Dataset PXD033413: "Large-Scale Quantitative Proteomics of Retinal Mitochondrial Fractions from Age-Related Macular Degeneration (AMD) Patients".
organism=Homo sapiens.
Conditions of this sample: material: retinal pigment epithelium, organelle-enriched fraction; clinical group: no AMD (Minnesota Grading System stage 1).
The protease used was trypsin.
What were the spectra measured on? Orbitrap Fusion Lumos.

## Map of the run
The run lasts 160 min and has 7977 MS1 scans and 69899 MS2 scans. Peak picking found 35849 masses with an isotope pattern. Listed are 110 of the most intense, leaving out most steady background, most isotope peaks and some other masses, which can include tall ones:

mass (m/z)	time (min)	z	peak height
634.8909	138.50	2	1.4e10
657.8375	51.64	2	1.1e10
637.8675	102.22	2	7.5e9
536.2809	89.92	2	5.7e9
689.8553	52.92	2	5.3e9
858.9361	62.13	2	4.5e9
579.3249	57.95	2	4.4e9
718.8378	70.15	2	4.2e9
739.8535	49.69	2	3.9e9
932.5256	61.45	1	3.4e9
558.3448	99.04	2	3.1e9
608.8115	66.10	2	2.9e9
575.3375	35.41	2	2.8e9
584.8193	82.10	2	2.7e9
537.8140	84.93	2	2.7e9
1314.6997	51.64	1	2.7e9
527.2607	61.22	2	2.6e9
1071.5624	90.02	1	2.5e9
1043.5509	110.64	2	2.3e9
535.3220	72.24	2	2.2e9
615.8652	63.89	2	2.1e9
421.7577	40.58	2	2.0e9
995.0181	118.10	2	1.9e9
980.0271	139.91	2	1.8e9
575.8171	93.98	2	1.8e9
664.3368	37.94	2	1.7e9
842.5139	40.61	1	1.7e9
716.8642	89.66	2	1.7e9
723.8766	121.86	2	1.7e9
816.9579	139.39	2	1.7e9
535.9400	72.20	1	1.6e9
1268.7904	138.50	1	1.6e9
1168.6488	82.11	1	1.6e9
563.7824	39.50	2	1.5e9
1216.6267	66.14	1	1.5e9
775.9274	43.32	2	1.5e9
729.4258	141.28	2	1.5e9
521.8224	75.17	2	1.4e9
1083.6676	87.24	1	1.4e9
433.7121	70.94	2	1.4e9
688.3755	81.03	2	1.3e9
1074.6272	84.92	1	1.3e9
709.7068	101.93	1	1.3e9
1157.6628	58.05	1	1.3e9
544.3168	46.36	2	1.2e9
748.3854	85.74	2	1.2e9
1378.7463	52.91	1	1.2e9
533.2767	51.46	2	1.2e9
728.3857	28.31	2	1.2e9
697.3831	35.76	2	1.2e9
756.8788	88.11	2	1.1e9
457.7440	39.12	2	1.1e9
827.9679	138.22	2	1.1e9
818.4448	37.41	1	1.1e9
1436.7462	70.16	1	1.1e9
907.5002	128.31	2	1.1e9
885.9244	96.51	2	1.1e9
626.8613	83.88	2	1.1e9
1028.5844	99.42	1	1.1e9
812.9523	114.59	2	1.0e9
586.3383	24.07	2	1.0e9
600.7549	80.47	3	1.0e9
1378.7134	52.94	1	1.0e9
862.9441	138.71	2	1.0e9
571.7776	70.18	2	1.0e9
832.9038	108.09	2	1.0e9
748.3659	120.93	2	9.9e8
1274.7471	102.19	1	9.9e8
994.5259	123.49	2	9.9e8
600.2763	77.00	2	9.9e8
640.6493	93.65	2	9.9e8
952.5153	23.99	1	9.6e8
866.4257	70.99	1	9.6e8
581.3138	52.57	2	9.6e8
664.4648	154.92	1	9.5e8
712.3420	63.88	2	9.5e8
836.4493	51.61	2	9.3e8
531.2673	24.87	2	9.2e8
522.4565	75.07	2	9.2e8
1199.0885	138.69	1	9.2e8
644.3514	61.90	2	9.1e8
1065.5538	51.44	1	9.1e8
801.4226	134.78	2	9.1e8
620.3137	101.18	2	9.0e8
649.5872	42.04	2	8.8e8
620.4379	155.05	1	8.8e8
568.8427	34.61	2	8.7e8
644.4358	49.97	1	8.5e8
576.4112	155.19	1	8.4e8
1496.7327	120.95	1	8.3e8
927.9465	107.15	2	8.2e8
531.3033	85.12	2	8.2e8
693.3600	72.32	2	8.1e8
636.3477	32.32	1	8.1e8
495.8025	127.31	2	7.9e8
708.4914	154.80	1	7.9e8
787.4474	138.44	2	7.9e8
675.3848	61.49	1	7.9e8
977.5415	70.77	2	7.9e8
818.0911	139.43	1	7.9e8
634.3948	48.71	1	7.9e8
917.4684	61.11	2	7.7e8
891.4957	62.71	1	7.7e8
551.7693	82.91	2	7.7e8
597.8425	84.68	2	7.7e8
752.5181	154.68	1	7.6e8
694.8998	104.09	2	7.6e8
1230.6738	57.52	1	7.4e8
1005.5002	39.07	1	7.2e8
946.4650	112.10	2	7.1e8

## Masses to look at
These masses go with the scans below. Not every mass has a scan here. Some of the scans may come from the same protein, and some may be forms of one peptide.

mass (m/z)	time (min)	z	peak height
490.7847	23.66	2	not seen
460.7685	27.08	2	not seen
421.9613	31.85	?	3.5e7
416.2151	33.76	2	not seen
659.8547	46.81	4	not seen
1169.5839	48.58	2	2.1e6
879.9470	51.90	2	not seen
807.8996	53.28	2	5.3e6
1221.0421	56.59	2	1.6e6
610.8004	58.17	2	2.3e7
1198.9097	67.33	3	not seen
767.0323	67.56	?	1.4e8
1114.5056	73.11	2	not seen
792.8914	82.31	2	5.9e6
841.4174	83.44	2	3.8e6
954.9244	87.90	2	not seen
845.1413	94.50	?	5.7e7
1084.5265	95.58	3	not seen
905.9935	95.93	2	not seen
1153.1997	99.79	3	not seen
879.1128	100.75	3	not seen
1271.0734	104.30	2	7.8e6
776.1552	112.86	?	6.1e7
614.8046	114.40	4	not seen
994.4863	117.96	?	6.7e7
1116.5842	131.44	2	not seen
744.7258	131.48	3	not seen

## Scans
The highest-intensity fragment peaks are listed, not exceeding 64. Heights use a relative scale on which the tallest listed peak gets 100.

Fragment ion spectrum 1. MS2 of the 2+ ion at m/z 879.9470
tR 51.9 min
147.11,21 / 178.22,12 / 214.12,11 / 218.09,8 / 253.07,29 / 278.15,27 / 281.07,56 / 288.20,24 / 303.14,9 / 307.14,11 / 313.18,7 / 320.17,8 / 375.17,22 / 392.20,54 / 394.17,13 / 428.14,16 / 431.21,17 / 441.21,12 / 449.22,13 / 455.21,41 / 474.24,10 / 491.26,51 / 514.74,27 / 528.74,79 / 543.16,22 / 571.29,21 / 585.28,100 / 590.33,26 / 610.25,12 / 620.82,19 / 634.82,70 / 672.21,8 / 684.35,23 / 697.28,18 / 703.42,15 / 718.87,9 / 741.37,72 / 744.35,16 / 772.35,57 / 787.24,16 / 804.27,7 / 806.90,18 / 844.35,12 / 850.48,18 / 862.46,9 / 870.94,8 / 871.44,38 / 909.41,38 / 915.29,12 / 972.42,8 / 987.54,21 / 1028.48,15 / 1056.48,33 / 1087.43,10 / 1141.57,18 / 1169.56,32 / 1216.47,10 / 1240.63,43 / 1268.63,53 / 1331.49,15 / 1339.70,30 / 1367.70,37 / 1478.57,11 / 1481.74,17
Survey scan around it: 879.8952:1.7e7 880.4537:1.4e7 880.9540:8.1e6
Plausible peptides:
  YREWHHFLVVNMK [0.99]
Source protein: Phosphatidylethanolamine-binding protein 1 (PEBP1, P30086)
Peak labels:
147.11: y1
278.15: y2
392.20: y3
491.26: y4
590.33: y5
703.42: y6
850.48: y7
987.54: y8
320.17: b2
449.22: b3
772.35: b5
909.41: b6
455.21: b6++
1056.48: b7
528.74: b7++
1169.56: b8
585.28: b8++
1268.63: b9
634.82: b9++
1367.70: b10
684.35: b10++
1481.74: b11
741.37: b11++
806.90: b12++
375.17: y3-NH3
474.24: y4-NH3
303.14: b2-NH3
744.35: a5
1028.48: a7
1141.57: a8
1240.63: a9
1339.70: a10
870.94: precursor-H2O++
871.44: precursor-NH3++
214.12: VN internal
313.18: VVN internal

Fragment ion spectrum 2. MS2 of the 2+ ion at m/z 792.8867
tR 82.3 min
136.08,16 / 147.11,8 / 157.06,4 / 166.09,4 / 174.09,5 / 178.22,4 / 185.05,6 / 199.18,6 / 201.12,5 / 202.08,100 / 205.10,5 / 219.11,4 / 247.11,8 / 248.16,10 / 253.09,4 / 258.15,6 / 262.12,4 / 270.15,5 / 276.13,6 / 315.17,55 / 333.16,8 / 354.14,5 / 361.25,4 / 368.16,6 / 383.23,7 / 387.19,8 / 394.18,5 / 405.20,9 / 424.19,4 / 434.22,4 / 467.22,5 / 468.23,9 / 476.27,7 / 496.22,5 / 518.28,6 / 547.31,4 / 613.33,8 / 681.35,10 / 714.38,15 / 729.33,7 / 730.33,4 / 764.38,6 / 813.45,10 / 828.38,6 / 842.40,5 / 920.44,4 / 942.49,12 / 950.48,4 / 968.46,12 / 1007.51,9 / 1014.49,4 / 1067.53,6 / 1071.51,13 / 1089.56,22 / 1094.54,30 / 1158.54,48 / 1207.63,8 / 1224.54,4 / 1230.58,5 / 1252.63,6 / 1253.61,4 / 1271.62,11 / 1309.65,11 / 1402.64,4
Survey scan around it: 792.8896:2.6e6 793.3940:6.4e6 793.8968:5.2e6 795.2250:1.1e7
Plausible peptides:
  GAFGYFEVTHDITK [0.99]
Source protein: Catalase (CAT, P04040)
Peak labels:
147.11: y1
248.16: y2
361.25: y3
476.27: y4
613.33: y5
714.38: y6
813.45: y7
942.49: y8
1089.56: y9
1252.63: y10
1309.65: y11
764.38: y13++
276.13: b3
333.16: b4
496.22: b5
1224.54: b11
468.23: a5
354.14: THD internal
368.16: FGY internal
467.22: EVTH internal
136.08: imm(Y)

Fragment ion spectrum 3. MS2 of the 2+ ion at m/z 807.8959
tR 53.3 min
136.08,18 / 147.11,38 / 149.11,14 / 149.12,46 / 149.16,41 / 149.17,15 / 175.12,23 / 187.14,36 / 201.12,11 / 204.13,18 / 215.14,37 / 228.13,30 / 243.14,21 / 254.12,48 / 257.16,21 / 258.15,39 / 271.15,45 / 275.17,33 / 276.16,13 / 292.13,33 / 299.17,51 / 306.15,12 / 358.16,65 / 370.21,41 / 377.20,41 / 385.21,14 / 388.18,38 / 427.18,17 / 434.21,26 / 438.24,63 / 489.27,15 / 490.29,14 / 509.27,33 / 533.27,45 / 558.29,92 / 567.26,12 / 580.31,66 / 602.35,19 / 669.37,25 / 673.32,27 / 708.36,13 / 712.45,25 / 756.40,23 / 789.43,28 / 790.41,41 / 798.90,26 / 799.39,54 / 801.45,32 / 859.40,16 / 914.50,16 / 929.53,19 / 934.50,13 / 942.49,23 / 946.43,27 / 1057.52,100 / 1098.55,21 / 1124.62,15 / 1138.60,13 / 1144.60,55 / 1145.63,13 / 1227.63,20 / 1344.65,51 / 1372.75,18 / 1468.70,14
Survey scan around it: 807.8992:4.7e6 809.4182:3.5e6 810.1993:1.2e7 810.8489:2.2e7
Plausible peptides:
  NRPTSISWDGLD[Dehydrated]SGK [0.65]
  NRPTSISWDGLDS[Dehydrated]GK [0.20]
Source protein: Phosphatidylethanolamine-binding protein 1 (PEBP1, P30086)
Peak labels (top candidate):
147.11: y1
204.13: y2
388.18: y4
558.29: y6
673.32: y7
859.40: y8
946.43: y9
1344.65: y13
271.15: b2
669.37: b6
756.40: b7
942.49: b8
1057.52: b9
1227.63: b11
1468.70: b14
254.12: b2-NH3
798.90: precursor-H2O++
799.39: precursor-NH3++

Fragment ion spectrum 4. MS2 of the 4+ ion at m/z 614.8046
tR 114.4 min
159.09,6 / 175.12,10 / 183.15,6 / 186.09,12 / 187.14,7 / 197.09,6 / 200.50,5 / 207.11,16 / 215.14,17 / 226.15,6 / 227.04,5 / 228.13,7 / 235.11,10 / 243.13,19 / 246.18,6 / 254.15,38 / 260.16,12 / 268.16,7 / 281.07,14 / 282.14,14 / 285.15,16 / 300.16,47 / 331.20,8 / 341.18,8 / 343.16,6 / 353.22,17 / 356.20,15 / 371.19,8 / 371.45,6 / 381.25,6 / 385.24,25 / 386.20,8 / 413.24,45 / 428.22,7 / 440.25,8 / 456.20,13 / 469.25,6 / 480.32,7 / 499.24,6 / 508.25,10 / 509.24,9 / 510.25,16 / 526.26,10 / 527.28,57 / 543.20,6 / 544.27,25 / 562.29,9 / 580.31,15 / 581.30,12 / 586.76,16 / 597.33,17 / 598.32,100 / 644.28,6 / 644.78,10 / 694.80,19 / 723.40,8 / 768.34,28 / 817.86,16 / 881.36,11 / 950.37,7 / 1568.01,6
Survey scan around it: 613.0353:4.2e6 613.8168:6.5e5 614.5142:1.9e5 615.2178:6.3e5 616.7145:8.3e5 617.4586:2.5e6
Plausible peptides:
  GPLLVQDVVFTDEMAHFD[Dehydrated]RER [0.25]
  GPLLVQDVVFTDEMAHFDRE[Dehydrated]R [0.05]
  GPLLVQDVVFTDE[Dehydrated]MAHFDRER [0.05]
Source protein: Catalase (CAT, P04040), if the peptide is right
Peak labels (top candidate):
175.12: y1
586.76: y9++
644.28: y10++
694.80: y11++
768.34: y12++
817.86: y13++
268.16: b3
381.25: b4
480.32: b5
723.40: b7
644.78: y10++ isotope

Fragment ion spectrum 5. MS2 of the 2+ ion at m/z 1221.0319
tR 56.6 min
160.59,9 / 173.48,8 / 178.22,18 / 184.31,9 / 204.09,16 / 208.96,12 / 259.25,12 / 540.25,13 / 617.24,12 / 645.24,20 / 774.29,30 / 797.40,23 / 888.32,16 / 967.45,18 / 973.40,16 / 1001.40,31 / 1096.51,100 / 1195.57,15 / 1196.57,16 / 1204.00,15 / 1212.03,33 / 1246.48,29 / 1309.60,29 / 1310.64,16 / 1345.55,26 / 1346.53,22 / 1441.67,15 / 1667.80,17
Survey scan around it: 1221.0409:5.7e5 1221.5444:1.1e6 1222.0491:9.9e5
Plausible peptides:
  [Gln->pyro-Glu]-QHSGDHENLMNVPSDKEMFSR [0.99]
Source protein: Phosphoprotein associated with glycosphingolipid-enriched microdomains 1 (PAG1, Q9NWQ8)
Peak labels:
540.25: y4
797.40: y6
1096.51: y9
1195.57: y10
1309.60: y11
1667.80: y14
967.45: y16++
645.24: b6
774.29: b7
888.32: b8
1001.40: b9
1246.48: b11
1345.55: b12
617.24: a6
1212.03: precursor-H2O++
1196.57: y10 isotope

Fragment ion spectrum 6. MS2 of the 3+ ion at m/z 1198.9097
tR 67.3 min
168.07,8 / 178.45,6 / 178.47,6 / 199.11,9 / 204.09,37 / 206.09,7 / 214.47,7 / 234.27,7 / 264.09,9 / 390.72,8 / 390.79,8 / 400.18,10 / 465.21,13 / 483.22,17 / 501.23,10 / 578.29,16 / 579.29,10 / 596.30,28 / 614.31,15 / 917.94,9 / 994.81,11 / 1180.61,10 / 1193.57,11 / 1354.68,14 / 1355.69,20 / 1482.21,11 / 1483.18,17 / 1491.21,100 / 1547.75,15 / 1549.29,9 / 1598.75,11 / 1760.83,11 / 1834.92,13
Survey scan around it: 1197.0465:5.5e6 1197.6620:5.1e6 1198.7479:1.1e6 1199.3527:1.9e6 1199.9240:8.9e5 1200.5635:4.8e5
Plausible peptides:
  TPNSTLPPAGRPSEEPEPDYEAIQTLNREEEK [0.60]
Source protein: Phosphoprotein associated with glycosphingolipid-enriched microdomains 1 (PAG1, Q9NWQ8), if the peptide is right
Peak labels:
917.94: y15++
1491.21: y26++
1547.75: y27++
199.11: b2
400.18: b4
501.23: b5
614.31: b6
1760.83: b17
1482.21: y26-H2O++
483.22: b5-H2O
596.30: b6-H2O

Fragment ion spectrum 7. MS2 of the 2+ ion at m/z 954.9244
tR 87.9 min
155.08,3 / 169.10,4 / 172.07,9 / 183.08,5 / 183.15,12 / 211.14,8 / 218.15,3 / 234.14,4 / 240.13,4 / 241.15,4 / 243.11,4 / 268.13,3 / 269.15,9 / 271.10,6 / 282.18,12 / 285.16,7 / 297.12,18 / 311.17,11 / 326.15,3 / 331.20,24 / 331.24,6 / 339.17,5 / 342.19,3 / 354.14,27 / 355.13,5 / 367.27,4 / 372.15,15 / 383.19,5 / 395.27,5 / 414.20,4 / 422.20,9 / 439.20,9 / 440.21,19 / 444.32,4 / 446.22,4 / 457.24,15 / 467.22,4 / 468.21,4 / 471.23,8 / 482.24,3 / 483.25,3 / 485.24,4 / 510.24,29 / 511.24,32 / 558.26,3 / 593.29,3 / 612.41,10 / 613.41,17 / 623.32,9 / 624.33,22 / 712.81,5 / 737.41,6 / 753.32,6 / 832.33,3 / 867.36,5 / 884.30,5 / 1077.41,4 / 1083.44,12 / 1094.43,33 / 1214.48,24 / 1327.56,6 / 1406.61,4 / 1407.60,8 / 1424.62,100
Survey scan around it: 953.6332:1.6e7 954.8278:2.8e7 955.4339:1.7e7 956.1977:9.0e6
Plausible peptides:
  EANGLPIMESNC[Carbamidomethyl]FDPSK [0.99]
Source protein: NADH dehydrogenase [ubiquinone] 1 beta subcomplex subunit 11, mitochondrial (NDUFB11, Q9NX14)
Peak labels:
234.14: y2
331.20: y3
446.22: y4
593.29: y5
753.32: y6
867.36: y7
1083.44: y9
1214.48: y10
1327.56: y11
1424.62: y12
712.81: y12++
372.15: b4
485.24: b5
1406.61: y12-H2O
1407.60: y12-NH3
183.08: b2-H2O
297.12: b3-H2O
354.14: b4-H2O
355.13: b4-NH3
467.22: b5-H2O
468.21: b5-NH3
457.24: a5
172.07: NG internal
183.15: LP-CO internal
211.14: LP internal
243.11: ANG internal
285.16: NGL internal
342.19: PIM internal
471.23: PIME internal
558.26: PIMES internal

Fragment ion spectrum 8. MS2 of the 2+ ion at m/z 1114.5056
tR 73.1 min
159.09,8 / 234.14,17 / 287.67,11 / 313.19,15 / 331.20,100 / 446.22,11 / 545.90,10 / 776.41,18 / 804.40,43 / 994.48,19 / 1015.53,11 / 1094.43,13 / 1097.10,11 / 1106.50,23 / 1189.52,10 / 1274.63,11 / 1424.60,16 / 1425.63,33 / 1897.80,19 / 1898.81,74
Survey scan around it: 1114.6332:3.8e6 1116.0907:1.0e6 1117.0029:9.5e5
Against scan 7, this peptide measures about 319.16 Da heavier. Recurring here: that scan's y2, y3, y4 and y12. Moved by the same mass: that scan's b5 to 804.40 (b7 here).
Plausible peptides:
  YREANGLPIMESNC[Carbamidomethyl]FDPSK [0.90]
Source protein: NADH dehydrogenase [ubiquinone] 1 beta subcomplex subunit 11, mitochondrial (NDUFB11, Q9NX14)
Peak labels:
234.14: y2
331.20: y3
446.22: y4
1424.60: y12
804.40: b7
1274.63: b11
1897.80: b16
313.19: y3-H2O

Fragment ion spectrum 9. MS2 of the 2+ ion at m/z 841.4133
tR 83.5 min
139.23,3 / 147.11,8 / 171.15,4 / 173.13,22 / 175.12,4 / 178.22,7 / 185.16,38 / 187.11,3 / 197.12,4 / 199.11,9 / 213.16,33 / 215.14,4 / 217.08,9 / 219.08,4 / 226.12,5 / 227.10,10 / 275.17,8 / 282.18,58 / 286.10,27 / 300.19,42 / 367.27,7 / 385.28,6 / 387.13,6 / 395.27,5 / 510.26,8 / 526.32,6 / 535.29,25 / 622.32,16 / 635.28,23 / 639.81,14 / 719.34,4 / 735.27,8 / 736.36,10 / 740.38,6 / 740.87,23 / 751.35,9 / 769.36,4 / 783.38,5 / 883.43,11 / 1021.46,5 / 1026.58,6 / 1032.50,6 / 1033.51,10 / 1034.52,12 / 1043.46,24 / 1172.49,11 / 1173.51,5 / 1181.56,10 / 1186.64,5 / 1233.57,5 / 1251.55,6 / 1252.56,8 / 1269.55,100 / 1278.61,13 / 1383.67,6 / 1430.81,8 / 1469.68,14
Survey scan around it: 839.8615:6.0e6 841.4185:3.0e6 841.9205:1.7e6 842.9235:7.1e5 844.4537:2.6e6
Plausible peptides:
  IVSLPEC[Carbamidomethyl]FNSPYGAK [0.99]
Source protein: Omega-amidase NIT2 (NIT2, Q9NQR4)
Peak labels:
147.11: y1
275.17: y3
535.29: y5
622.32: y6
736.36: y7
883.43: y8
1043.46: y9
1172.49: y10
1269.55: y11
635.28: y11++
1469.68: y13
213.16: b2
300.19: b3
719.34: y7-NH3
1251.55: y11-H2O
282.18: b3-H2O
395.27: b4-H2O
185.16: a2
187.11: VS internal
199.11: PE-CO internal
227.10: PE internal
387.13: PEC[Carbamidomethyl] internal
1252.56: y11-H2O isotope

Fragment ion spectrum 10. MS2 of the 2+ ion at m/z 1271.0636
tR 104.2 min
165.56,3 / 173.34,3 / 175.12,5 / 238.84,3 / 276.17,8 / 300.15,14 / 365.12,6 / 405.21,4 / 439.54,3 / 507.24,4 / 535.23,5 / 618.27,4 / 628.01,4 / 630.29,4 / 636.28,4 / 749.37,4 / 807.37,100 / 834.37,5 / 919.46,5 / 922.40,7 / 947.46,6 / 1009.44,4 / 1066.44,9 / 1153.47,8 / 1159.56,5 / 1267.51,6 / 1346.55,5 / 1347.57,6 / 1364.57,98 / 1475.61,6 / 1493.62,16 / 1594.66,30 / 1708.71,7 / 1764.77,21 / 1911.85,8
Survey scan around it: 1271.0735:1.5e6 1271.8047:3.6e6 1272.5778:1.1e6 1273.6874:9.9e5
Plausible peptides:
  GELLGC[Carbamidomethyl]FGLTEPNSGSDPSSMETR [0.99]
Source protein: Glutaryl-CoA dehydrogenase, mitochondrial (GCDH, Q92947)
Peak labels:
175.12: y1
276.17: y2
405.21: y3
807.37: y7
1009.44: y9
1066.44: y10
1153.47: y11
1267.51: y12
1364.57: y13
1493.62: y14
1594.66: y15
1764.77: y17
1911.85: y18
300.15: b3
630.29: b6
834.37: b8
947.46: b9
1346.55: y13-H2O
1475.61: y14-H2O
919.46: a9
365.12: GC[Carbamidomethyl]F internal

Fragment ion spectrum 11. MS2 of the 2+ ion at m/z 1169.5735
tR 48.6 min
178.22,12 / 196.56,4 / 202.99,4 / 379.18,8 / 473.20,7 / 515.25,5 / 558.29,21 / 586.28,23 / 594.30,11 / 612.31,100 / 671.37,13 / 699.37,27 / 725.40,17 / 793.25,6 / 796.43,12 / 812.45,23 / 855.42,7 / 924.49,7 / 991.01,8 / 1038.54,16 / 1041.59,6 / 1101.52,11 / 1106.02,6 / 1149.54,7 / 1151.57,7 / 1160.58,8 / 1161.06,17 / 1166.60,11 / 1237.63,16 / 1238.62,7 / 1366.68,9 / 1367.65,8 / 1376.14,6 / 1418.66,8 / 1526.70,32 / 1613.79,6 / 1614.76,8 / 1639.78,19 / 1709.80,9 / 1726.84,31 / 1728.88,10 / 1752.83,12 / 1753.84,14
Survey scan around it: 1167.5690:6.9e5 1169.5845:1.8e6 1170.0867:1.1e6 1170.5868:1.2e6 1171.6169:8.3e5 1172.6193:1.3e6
Plausible peptides:
  KDDGGIIIC[Carbamidomethyl]EAQNQALPSGHSK [0.99]
Source protein: Cell adhesion molecule 4 (CADM4, Q8NFZ8)
Peak labels:
515.25: y5
612.31: y6
725.40: y7
796.43: y8
924.49: y9
1038.54: y10
1166.60: y11
1237.63: y12
1366.68: y13
1526.70: y14
1639.78: y15
473.20: b5
586.28: b6
699.37: b7
812.45: b8
1101.52: b10
1613.79: b15
1726.84: b16
594.30: y6-H2O
1149.54: y11-NH3
1709.80: b16-NH3
855.42: b16-NH3++
558.29: a6
671.37: a7
1160.58: precursor-H2O++
1161.06: precursor-NH3++
379.18: PSGH internal

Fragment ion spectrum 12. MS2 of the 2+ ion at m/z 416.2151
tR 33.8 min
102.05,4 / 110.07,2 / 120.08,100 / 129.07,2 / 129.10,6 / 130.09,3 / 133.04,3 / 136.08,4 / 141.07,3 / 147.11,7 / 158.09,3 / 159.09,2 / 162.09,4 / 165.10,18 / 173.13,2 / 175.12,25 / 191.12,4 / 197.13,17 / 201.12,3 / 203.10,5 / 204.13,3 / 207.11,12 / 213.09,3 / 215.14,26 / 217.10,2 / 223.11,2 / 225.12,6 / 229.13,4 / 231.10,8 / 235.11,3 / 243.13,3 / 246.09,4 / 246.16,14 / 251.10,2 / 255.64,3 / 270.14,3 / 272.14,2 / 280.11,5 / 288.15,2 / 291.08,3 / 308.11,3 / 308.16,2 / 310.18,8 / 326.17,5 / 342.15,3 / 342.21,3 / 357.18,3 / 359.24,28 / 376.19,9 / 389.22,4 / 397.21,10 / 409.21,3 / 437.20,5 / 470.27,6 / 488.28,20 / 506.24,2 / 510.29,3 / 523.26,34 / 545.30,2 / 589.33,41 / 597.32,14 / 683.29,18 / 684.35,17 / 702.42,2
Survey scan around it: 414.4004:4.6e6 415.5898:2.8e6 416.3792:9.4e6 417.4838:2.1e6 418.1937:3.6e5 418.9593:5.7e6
Plausible peptides:
  FSSLSYK [0.99]
Source protein: Phosphoprotein associated with glycosphingolipid-enriched microdomains 1 (PAG1, Q9NWQ8)
Peak labels:
147.11: y1
310.18: y2
397.21: y3
510.29: y4
597.32: y5
684.35: y6
235.11: b2
129.10: y1-H2O
130.09: y1-NH3
217.10: b2-H2O
207.11: a2
270.14: SSL-H2O internal
288.15: SSL internal
120.08: imm(F)
136.08: imm(Y)

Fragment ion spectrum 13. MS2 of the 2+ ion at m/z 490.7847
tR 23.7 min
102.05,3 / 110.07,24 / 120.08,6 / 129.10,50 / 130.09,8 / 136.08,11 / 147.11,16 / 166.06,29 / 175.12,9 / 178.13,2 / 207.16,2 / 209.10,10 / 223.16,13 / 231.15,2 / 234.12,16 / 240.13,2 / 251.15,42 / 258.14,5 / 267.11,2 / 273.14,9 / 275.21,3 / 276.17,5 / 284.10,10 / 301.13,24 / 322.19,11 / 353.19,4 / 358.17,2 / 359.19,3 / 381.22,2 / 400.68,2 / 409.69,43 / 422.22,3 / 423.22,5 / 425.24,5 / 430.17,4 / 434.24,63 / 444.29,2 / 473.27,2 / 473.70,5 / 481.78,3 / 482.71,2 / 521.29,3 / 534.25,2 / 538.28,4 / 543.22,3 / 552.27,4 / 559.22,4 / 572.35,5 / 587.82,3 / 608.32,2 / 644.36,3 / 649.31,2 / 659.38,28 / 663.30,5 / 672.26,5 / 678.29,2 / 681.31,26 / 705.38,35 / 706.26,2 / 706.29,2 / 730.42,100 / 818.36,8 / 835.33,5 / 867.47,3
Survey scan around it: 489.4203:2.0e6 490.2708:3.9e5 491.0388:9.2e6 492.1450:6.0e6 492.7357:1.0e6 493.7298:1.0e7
Plausible peptides:
  IHASQAVVR [0.99]
Source protein: Cell adhesion molecule 4 (CADM4, Q8NFZ8)
Peak labels:
175.12: y1
444.29: y4
572.35: y5
659.38: y6
730.42: y7
434.24: y8++
251.15: b2
322.19: b3
608.32: b6
425.24: y8-H2O++
223.16: a2
481.78: precursor-H2O++
209.10: HA internal
358.17: ASQA internal
110.07: imm(H)

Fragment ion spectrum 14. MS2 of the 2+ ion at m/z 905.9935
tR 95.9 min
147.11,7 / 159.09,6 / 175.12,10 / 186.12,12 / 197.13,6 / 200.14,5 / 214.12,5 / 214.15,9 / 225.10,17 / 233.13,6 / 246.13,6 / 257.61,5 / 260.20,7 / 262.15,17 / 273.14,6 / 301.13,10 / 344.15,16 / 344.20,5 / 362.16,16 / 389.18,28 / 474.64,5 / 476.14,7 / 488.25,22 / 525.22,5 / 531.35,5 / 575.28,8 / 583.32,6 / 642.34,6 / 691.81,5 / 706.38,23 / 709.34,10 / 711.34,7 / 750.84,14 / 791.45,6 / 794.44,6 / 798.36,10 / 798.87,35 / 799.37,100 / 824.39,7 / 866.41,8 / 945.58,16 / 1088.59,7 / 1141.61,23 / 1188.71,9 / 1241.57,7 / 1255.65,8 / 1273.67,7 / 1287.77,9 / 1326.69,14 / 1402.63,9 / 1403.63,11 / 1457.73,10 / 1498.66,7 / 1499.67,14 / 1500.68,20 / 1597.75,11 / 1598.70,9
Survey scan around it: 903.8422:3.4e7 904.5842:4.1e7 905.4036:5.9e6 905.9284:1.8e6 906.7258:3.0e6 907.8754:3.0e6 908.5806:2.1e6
Plausible peptides:
  SHHYVLEPVFASALLK [0.90]
Source protein: Intermembrane lipid transfer protein VPS13D (VPS13D, Q5THJ4)
Peak labels:
147.11: y1
260.20: y2
531.35: y5
945.58: y9
225.10: b2
362.16: b3
525.22: b4
866.41: b7
344.15: b3-H2O

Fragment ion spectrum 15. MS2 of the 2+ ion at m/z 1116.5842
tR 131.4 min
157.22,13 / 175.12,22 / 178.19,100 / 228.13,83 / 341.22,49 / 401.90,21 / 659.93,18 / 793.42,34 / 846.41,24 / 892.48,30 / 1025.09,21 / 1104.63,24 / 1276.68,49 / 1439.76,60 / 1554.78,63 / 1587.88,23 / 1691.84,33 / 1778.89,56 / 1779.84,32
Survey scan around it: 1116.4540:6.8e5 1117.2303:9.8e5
Plausible peptides:
  INLLSHDYGDIVAQELLYR [0.99]
Source protein: Mesoderm-specific transcript homolog protein (MEST, Q5EB52)
Peak labels:
175.12: y1
892.48: y7
1104.63: y9
1276.68: y11
1439.76: y12
1554.78: y13
1691.84: y14
846.41: y14++
1778.89: y15
228.13: b2
341.22: b3
793.42: b7

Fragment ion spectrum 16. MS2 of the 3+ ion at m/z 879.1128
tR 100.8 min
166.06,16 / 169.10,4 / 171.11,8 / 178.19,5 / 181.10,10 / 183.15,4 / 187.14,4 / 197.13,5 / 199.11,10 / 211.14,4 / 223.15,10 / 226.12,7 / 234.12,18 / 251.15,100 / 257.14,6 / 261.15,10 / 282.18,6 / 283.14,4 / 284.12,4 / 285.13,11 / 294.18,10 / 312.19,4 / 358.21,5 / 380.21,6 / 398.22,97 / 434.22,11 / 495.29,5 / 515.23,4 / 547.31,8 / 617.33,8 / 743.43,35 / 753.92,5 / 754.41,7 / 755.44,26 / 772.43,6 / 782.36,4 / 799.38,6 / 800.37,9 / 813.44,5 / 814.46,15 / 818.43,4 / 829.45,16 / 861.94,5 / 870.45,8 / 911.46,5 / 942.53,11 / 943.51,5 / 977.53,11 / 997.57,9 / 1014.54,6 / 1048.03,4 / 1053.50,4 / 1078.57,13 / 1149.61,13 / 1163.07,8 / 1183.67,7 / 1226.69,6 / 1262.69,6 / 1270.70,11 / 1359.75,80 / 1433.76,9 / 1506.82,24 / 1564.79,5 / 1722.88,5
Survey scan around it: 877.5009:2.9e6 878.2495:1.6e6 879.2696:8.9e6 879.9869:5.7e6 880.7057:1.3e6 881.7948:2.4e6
Plausible peptides:
  PTLTEEEISAMYSSVNKPGQLVNK [0.99]
Source protein: Phosphoprotein associated with glycosphingolipid-enriched microdomains 1 (PAG1, Q9NWQ8)
Peak labels:
261.15: y2
755.44: y7
997.57: y9
1183.67: y11
1270.70: y12
1433.76: y13
1564.79: y14
818.43: y15++
1722.88: y16
861.94: y16++
199.11: b2
312.19: b3
800.37: b7
181.10: b2-H2O
294.18: b3-H2O
782.36: b7-H2O
1053.50: b10-H2O
171.11: a2

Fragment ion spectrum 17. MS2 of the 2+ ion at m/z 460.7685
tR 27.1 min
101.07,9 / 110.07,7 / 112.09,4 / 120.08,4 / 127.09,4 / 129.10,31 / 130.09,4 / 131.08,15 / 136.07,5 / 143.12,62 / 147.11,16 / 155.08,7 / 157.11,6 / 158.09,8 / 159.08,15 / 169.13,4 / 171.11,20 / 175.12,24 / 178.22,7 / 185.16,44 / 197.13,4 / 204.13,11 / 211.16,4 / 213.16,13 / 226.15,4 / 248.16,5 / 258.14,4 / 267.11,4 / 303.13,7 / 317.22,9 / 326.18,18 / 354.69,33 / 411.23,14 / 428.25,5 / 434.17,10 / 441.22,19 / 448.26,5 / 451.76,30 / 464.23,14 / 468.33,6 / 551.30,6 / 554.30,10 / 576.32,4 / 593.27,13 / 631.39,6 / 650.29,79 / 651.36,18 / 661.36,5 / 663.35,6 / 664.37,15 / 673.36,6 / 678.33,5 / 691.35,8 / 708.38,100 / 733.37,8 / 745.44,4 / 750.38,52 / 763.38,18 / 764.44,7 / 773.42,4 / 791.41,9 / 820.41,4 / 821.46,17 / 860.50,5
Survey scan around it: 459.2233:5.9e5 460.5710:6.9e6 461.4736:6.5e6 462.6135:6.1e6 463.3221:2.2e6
Plausible peptides:
  VLGPIHER [0.99]
Source protein: UDP-N-acetylglucosamine--dolichyl-phosphate N-acetylglucosaminephosphotransferase (DPAGT1, Q9H3H5)
Peak labels:
175.12: y1
441.22: y3
554.30: y4
651.36: y5
326.18: y5++
708.38: y6
354.69: y6++
821.46: y7
411.23: y7++
213.16: b2
157.11: y1-H2O
158.09: y1-NH3
691.35: y6-NH3
185.16: a2
451.76: precursor-H2O++
110.07: imm(H)
112.09: imm(R-NH3)
Probable co-eluting peptide: SAIGEGMTR (2+), giving b2 159.08, y4 464.23, y5 593.27, y6 650.29, y7 763.38

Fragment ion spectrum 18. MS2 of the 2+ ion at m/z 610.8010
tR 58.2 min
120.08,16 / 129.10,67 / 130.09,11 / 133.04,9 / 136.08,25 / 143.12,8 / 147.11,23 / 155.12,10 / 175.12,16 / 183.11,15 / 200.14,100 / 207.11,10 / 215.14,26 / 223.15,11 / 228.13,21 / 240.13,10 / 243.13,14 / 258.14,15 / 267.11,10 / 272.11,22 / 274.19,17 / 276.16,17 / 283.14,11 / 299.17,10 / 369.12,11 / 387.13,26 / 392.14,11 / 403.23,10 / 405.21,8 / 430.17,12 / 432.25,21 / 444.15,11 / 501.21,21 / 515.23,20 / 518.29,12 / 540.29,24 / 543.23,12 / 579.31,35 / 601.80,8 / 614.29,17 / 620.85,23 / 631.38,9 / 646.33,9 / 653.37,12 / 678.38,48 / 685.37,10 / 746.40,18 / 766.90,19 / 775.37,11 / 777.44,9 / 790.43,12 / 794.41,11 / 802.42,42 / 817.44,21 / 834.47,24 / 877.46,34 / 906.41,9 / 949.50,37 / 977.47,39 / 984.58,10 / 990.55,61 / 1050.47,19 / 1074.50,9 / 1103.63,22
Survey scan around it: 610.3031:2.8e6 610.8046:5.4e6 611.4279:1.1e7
Plausible peptides:
  C[Pyro-carbamidomethyl]KDGVVFGVEK [0.75]
Source protein: Proteasome subunit alpha type-3 (PSMA3, P25788), if the peptide is right
Peak labels:
147.11: y1
432.25: y4
579.31: y5
678.38: y6
777.44: y7
834.47: y8
949.50: y9
272.11: b2
387.13: b3
444.15: b4
543.23: b5
1074.50: b10
129.10: y1-H2O
130.09: y1-NH3
258.14: y2-H2O
817.44: y8-NH3
369.12: b3-H2O
515.23: a5
601.80: precursor-H2O++
120.08: imm(F)

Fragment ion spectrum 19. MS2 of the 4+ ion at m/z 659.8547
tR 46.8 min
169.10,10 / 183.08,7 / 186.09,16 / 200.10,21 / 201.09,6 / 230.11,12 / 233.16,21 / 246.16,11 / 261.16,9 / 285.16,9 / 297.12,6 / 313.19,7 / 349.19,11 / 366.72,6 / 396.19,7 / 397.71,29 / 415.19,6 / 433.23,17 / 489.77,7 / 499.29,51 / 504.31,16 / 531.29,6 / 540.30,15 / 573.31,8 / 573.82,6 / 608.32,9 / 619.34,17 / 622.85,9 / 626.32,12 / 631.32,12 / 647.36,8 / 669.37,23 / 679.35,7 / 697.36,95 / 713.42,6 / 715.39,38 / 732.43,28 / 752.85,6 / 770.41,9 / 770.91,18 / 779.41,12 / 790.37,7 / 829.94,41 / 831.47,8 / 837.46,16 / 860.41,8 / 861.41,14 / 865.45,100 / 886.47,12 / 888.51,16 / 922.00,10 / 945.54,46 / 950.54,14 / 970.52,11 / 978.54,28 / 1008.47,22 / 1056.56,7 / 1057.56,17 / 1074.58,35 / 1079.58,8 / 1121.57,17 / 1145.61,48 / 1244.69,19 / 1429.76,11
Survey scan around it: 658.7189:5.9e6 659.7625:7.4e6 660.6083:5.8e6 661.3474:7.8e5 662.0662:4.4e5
Plausible peptides:
  SPRPTSAPAITQGQVAEGGVLDASAKK [0.99]
Source protein: Protein 4.1 (EPB41, P11171)
Peak labels:
504.31: y5
619.34: y6
732.43: y7
366.72: y7++
888.51: y9
945.54: y10
1074.58: y11
1145.61: y12
573.31: y12++
1244.69: y13
622.85: y13++
1429.76: y15
715.39: y15++
779.41: y16++
829.94: y17++
886.47: y18++
922.00: y19++
970.52: y20++
647.36: y20+++
626.32: b6
697.36: b7
349.19: b7++
397.71: b8++
865.45: b9
433.23: b9++
978.54: b10
489.77: b10++
1079.58: b11
540.30: b11++
1056.56: y11-H2O
1057.56: y11-NH3
770.41: y16-H2O++
770.91: y16-NH3++
608.32: b6-H2O
679.35: b7-H2O
531.29: b11-H2O++
669.37: a7
837.46: a9
950.54: a10
169.10: AP internal
183.08: AE-H2O internal
186.09: QG internal
201.09: AE internal
230.11: TQ internal
285.16: GQV internal
415.19: TQGQ internal

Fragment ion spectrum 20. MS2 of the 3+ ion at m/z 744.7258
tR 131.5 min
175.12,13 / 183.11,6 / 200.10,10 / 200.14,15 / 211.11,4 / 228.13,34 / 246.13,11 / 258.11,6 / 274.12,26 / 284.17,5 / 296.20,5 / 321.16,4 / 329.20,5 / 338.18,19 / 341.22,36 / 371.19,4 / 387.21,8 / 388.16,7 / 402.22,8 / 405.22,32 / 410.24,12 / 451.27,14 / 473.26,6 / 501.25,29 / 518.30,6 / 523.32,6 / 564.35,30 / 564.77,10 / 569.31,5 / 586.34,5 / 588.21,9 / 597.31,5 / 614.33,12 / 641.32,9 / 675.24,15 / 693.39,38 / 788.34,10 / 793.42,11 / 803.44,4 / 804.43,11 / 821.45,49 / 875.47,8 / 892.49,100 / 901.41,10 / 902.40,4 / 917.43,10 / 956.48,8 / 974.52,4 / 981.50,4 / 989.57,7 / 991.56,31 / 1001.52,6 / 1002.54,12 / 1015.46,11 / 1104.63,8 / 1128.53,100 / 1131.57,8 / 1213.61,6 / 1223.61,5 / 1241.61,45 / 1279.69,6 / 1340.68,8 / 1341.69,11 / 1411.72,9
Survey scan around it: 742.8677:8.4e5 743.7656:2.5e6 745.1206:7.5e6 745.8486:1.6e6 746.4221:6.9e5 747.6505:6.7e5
Same neutral mass as scan 15, at another charge and at about the same time. The peaks in common include scan 15's b2, b3, b7, y1, y7 and y9.
Plausible peptides:
  INLLSHDYGDIVAQELLYR [0.99]
Source protein: Mesoderm-specific transcript homolog protein (MEST, Q5EB52)
Peak labels:
175.12: y1
338.18: y2
451.27: y3
564.35: y4
693.39: y5
821.45: y6
892.49: y7
991.56: y8
1104.63: y9
228.13: b2
341.22: b3
793.42: b7
956.48: b8
1128.53: b10
564.77: b10++
1241.61: b11
1340.68: b12
1411.72: b13
321.16: y2-NH3
803.44: y6-H2O
804.43: y6-NH3
402.22: y6-H2O++
875.47: y7-NH3
211.11: b2-NH3
523.32: b5-H2O
1223.61: b11-H2O
200.14: a2
200.10: AQ internal
258.11: QE internal
371.19: QEL internal

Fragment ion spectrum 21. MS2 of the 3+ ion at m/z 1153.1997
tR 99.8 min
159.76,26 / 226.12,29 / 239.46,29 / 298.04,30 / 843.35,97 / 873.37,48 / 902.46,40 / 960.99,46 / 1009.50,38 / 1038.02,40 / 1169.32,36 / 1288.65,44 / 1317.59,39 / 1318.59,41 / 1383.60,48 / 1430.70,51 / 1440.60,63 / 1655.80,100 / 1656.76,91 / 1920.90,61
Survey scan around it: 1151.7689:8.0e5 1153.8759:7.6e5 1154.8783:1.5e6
Plausible peptides:
  DGRGEAEQPGGSGGQGPPPAPQLTETLGFYESDR [0.60]
Source protein: Transmembrane anterior posterior transformation protein 1 homolog (TAPT1, Q6NXT6), if the peptide is right
Peak labels:
873.37: y7
1317.59: y11
1430.70: y12
1655.80: y14
1920.90: y17
960.99: y17++
1009.50: y18++
1038.02: y19++
843.35: b8
1383.60: b15
1440.60: b16
226.12: QP internal
1318.59: y11 isotope

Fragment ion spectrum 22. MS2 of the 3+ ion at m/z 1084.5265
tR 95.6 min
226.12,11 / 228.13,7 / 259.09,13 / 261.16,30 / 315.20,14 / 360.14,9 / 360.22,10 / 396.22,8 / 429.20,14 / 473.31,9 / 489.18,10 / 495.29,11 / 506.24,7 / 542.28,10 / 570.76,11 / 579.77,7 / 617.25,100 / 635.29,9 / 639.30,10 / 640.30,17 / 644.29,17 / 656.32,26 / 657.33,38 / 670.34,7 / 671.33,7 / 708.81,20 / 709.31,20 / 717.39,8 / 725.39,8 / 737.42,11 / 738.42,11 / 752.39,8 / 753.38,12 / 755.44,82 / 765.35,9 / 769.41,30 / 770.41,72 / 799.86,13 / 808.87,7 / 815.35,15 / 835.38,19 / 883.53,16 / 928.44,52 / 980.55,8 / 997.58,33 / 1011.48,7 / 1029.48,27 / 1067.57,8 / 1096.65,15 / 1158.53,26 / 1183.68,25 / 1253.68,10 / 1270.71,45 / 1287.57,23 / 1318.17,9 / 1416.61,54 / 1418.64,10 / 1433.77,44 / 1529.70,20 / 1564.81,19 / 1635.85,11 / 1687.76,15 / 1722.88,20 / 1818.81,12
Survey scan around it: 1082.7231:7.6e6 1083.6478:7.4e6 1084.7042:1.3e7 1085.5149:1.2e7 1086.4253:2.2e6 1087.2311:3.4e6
Relative to scan 16, the neutral mass is about 616.24 Da heavier. Recurring here: that scan's y2, y7, y9, y11, y12, y13, y14 and y16. Shifted by that mass: that scan's b2 to 815.35 (b7 here), b3 to 928.44 (b8 here), b7 to 1416.61 (b12 here).
Plausible peptides:
  SREEDPTLTEEEISAMYSSVNKPGQLVNK [0.99]
Source protein: Phosphoprotein associated with glycosphingolipid-enriched microdomains 1 (PAG1, Q9NWQ8)
Peak labels:
261.16: y2
360.22: y3
473.31: y4
755.44: y7
883.53: y8
997.58: y9
1096.65: y10
1183.68: y11
1270.71: y12
1433.77: y13
717.39: y13++
1564.81: y14
1635.85: y15
1722.88: y16
1318.17: y24++
617.25: b5
815.35: b7
928.44: b8
1029.48: b9
1158.53: b10
579.77: b10++
1287.57: b11
644.29: b11++
1416.61: b12
708.81: b12++
1529.70: b13
765.35: b13++
808.87: b14++
1687.76: b15
1818.81: b16
738.42: y7-NH3
980.55: y9-NH3
1253.68: y12-NH3
1011.48: b9-H2O
506.24: b9-H2O++
570.76: b10-H2O++
635.29: b11-H2O++
799.86: b14-H2O++
835.38: b15-H2O++
259.09: EE internal
360.14: TEE internal
396.22: PGQL internal
489.18: TEEE internal
495.29: PGQLV internal
542.28: PTLTE internal
709.31: b12++ isotope

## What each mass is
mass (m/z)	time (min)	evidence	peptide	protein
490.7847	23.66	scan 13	IHASQAVVR	CADM4
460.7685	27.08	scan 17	VLGPIHER	DPAGT1
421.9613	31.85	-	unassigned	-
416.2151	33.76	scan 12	FSSLSYK	PAG1
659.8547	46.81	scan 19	SPRPTSAPAITQGQVAEGGVLDASAKK	EPB41
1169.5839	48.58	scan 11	KDDGGIIIC[Carbamidomethyl]EAQNQALPSGHSK	CADM4
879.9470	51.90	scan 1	YREWHHFLVVNMK	PEBP1
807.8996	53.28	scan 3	NRPTSISWDGLD[Dehydrated]SGK (site uncertain)	PEBP1
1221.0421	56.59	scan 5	[Gln->pyro-Glu]-QHSGDHENLMNVPSDKEMFSR	PAG1
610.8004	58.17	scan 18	C[Pyro-carbamidomethyl]KDGVVFGVEK (uncertain)	PSMA3, if the peptide is right
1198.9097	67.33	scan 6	TPNSTLPPAGRPSEEPEPDYEAIQTLNREEEK (uncertain)	PAG1, if the peptide is right
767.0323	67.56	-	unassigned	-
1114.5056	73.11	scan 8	YREANGLPIMESNC[Carbamidomethyl]FDPSK	NDUFB11
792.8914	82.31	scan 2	GAFGYFEVTHDITK	CAT
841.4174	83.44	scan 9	IVSLPEC[Carbamidomethyl]FNSPYGAK	NIT2
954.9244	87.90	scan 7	EANGLPIMESNC[Carbamidomethyl]FDPSK	NDUFB11
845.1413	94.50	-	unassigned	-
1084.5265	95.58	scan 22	SREEDPTLTEEEISAMYSSVNKPGQLVNK	PAG1
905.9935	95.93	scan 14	SHHYVLEPVFASALLK	VPS13D
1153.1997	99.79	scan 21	DGRGEAEQPGGSGGQGPPPAPQLTETLGFYESDR (uncertain)	TAPT1, if the peptide is right
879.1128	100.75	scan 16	PTLTEEEISAMYSSVNKPGQLVNK	PAG1
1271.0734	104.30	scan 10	GELLGC[Carbamidomethyl]FGLTEPNSGSDPSSMETR	GCDH
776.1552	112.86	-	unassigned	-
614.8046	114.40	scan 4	GPLLVQDVVFTDEMAHFD[Dehydrated]RER (only a guess)	CAT, if the peptide is right
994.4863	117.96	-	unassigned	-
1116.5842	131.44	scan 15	INLLSHDYGDIVAQELLYR	MEST
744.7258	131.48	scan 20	INLLSHDYGDIVAQELLYR	MEST

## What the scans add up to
- Scans 1 and 3: 2 peptides of Phosphatidylethanolamine-binding protein 1 (PEBP1, P30086). These scans cover residues 48-62 and 81-93 of its 187 residues.
- Scans 5, 12, 16 and 22: 4 peptides of Phosphoprotein associated with glycosphingolipid-enriched microdomains 1 (PAG1, Q9NWQ8). These scans cover residues 48-68 and 294-329 of its 432 residues. Scan 6 may belong here too.
- Scans 7 and 8: 2 peptides of NADH dehydrogenase [ubiquinone] 1 beta subcomplex subunit 11, mitochondrial (NDUFB11, Q9NX14). These scans cover residues 128-146 of its 153 residues.
- Scans 11 and 13: 2 peptides of Cell adhesion molecule 4 (CADM4, Q8NFZ8). These scans cover residues 191-212 and 228-236 of its 388 residues.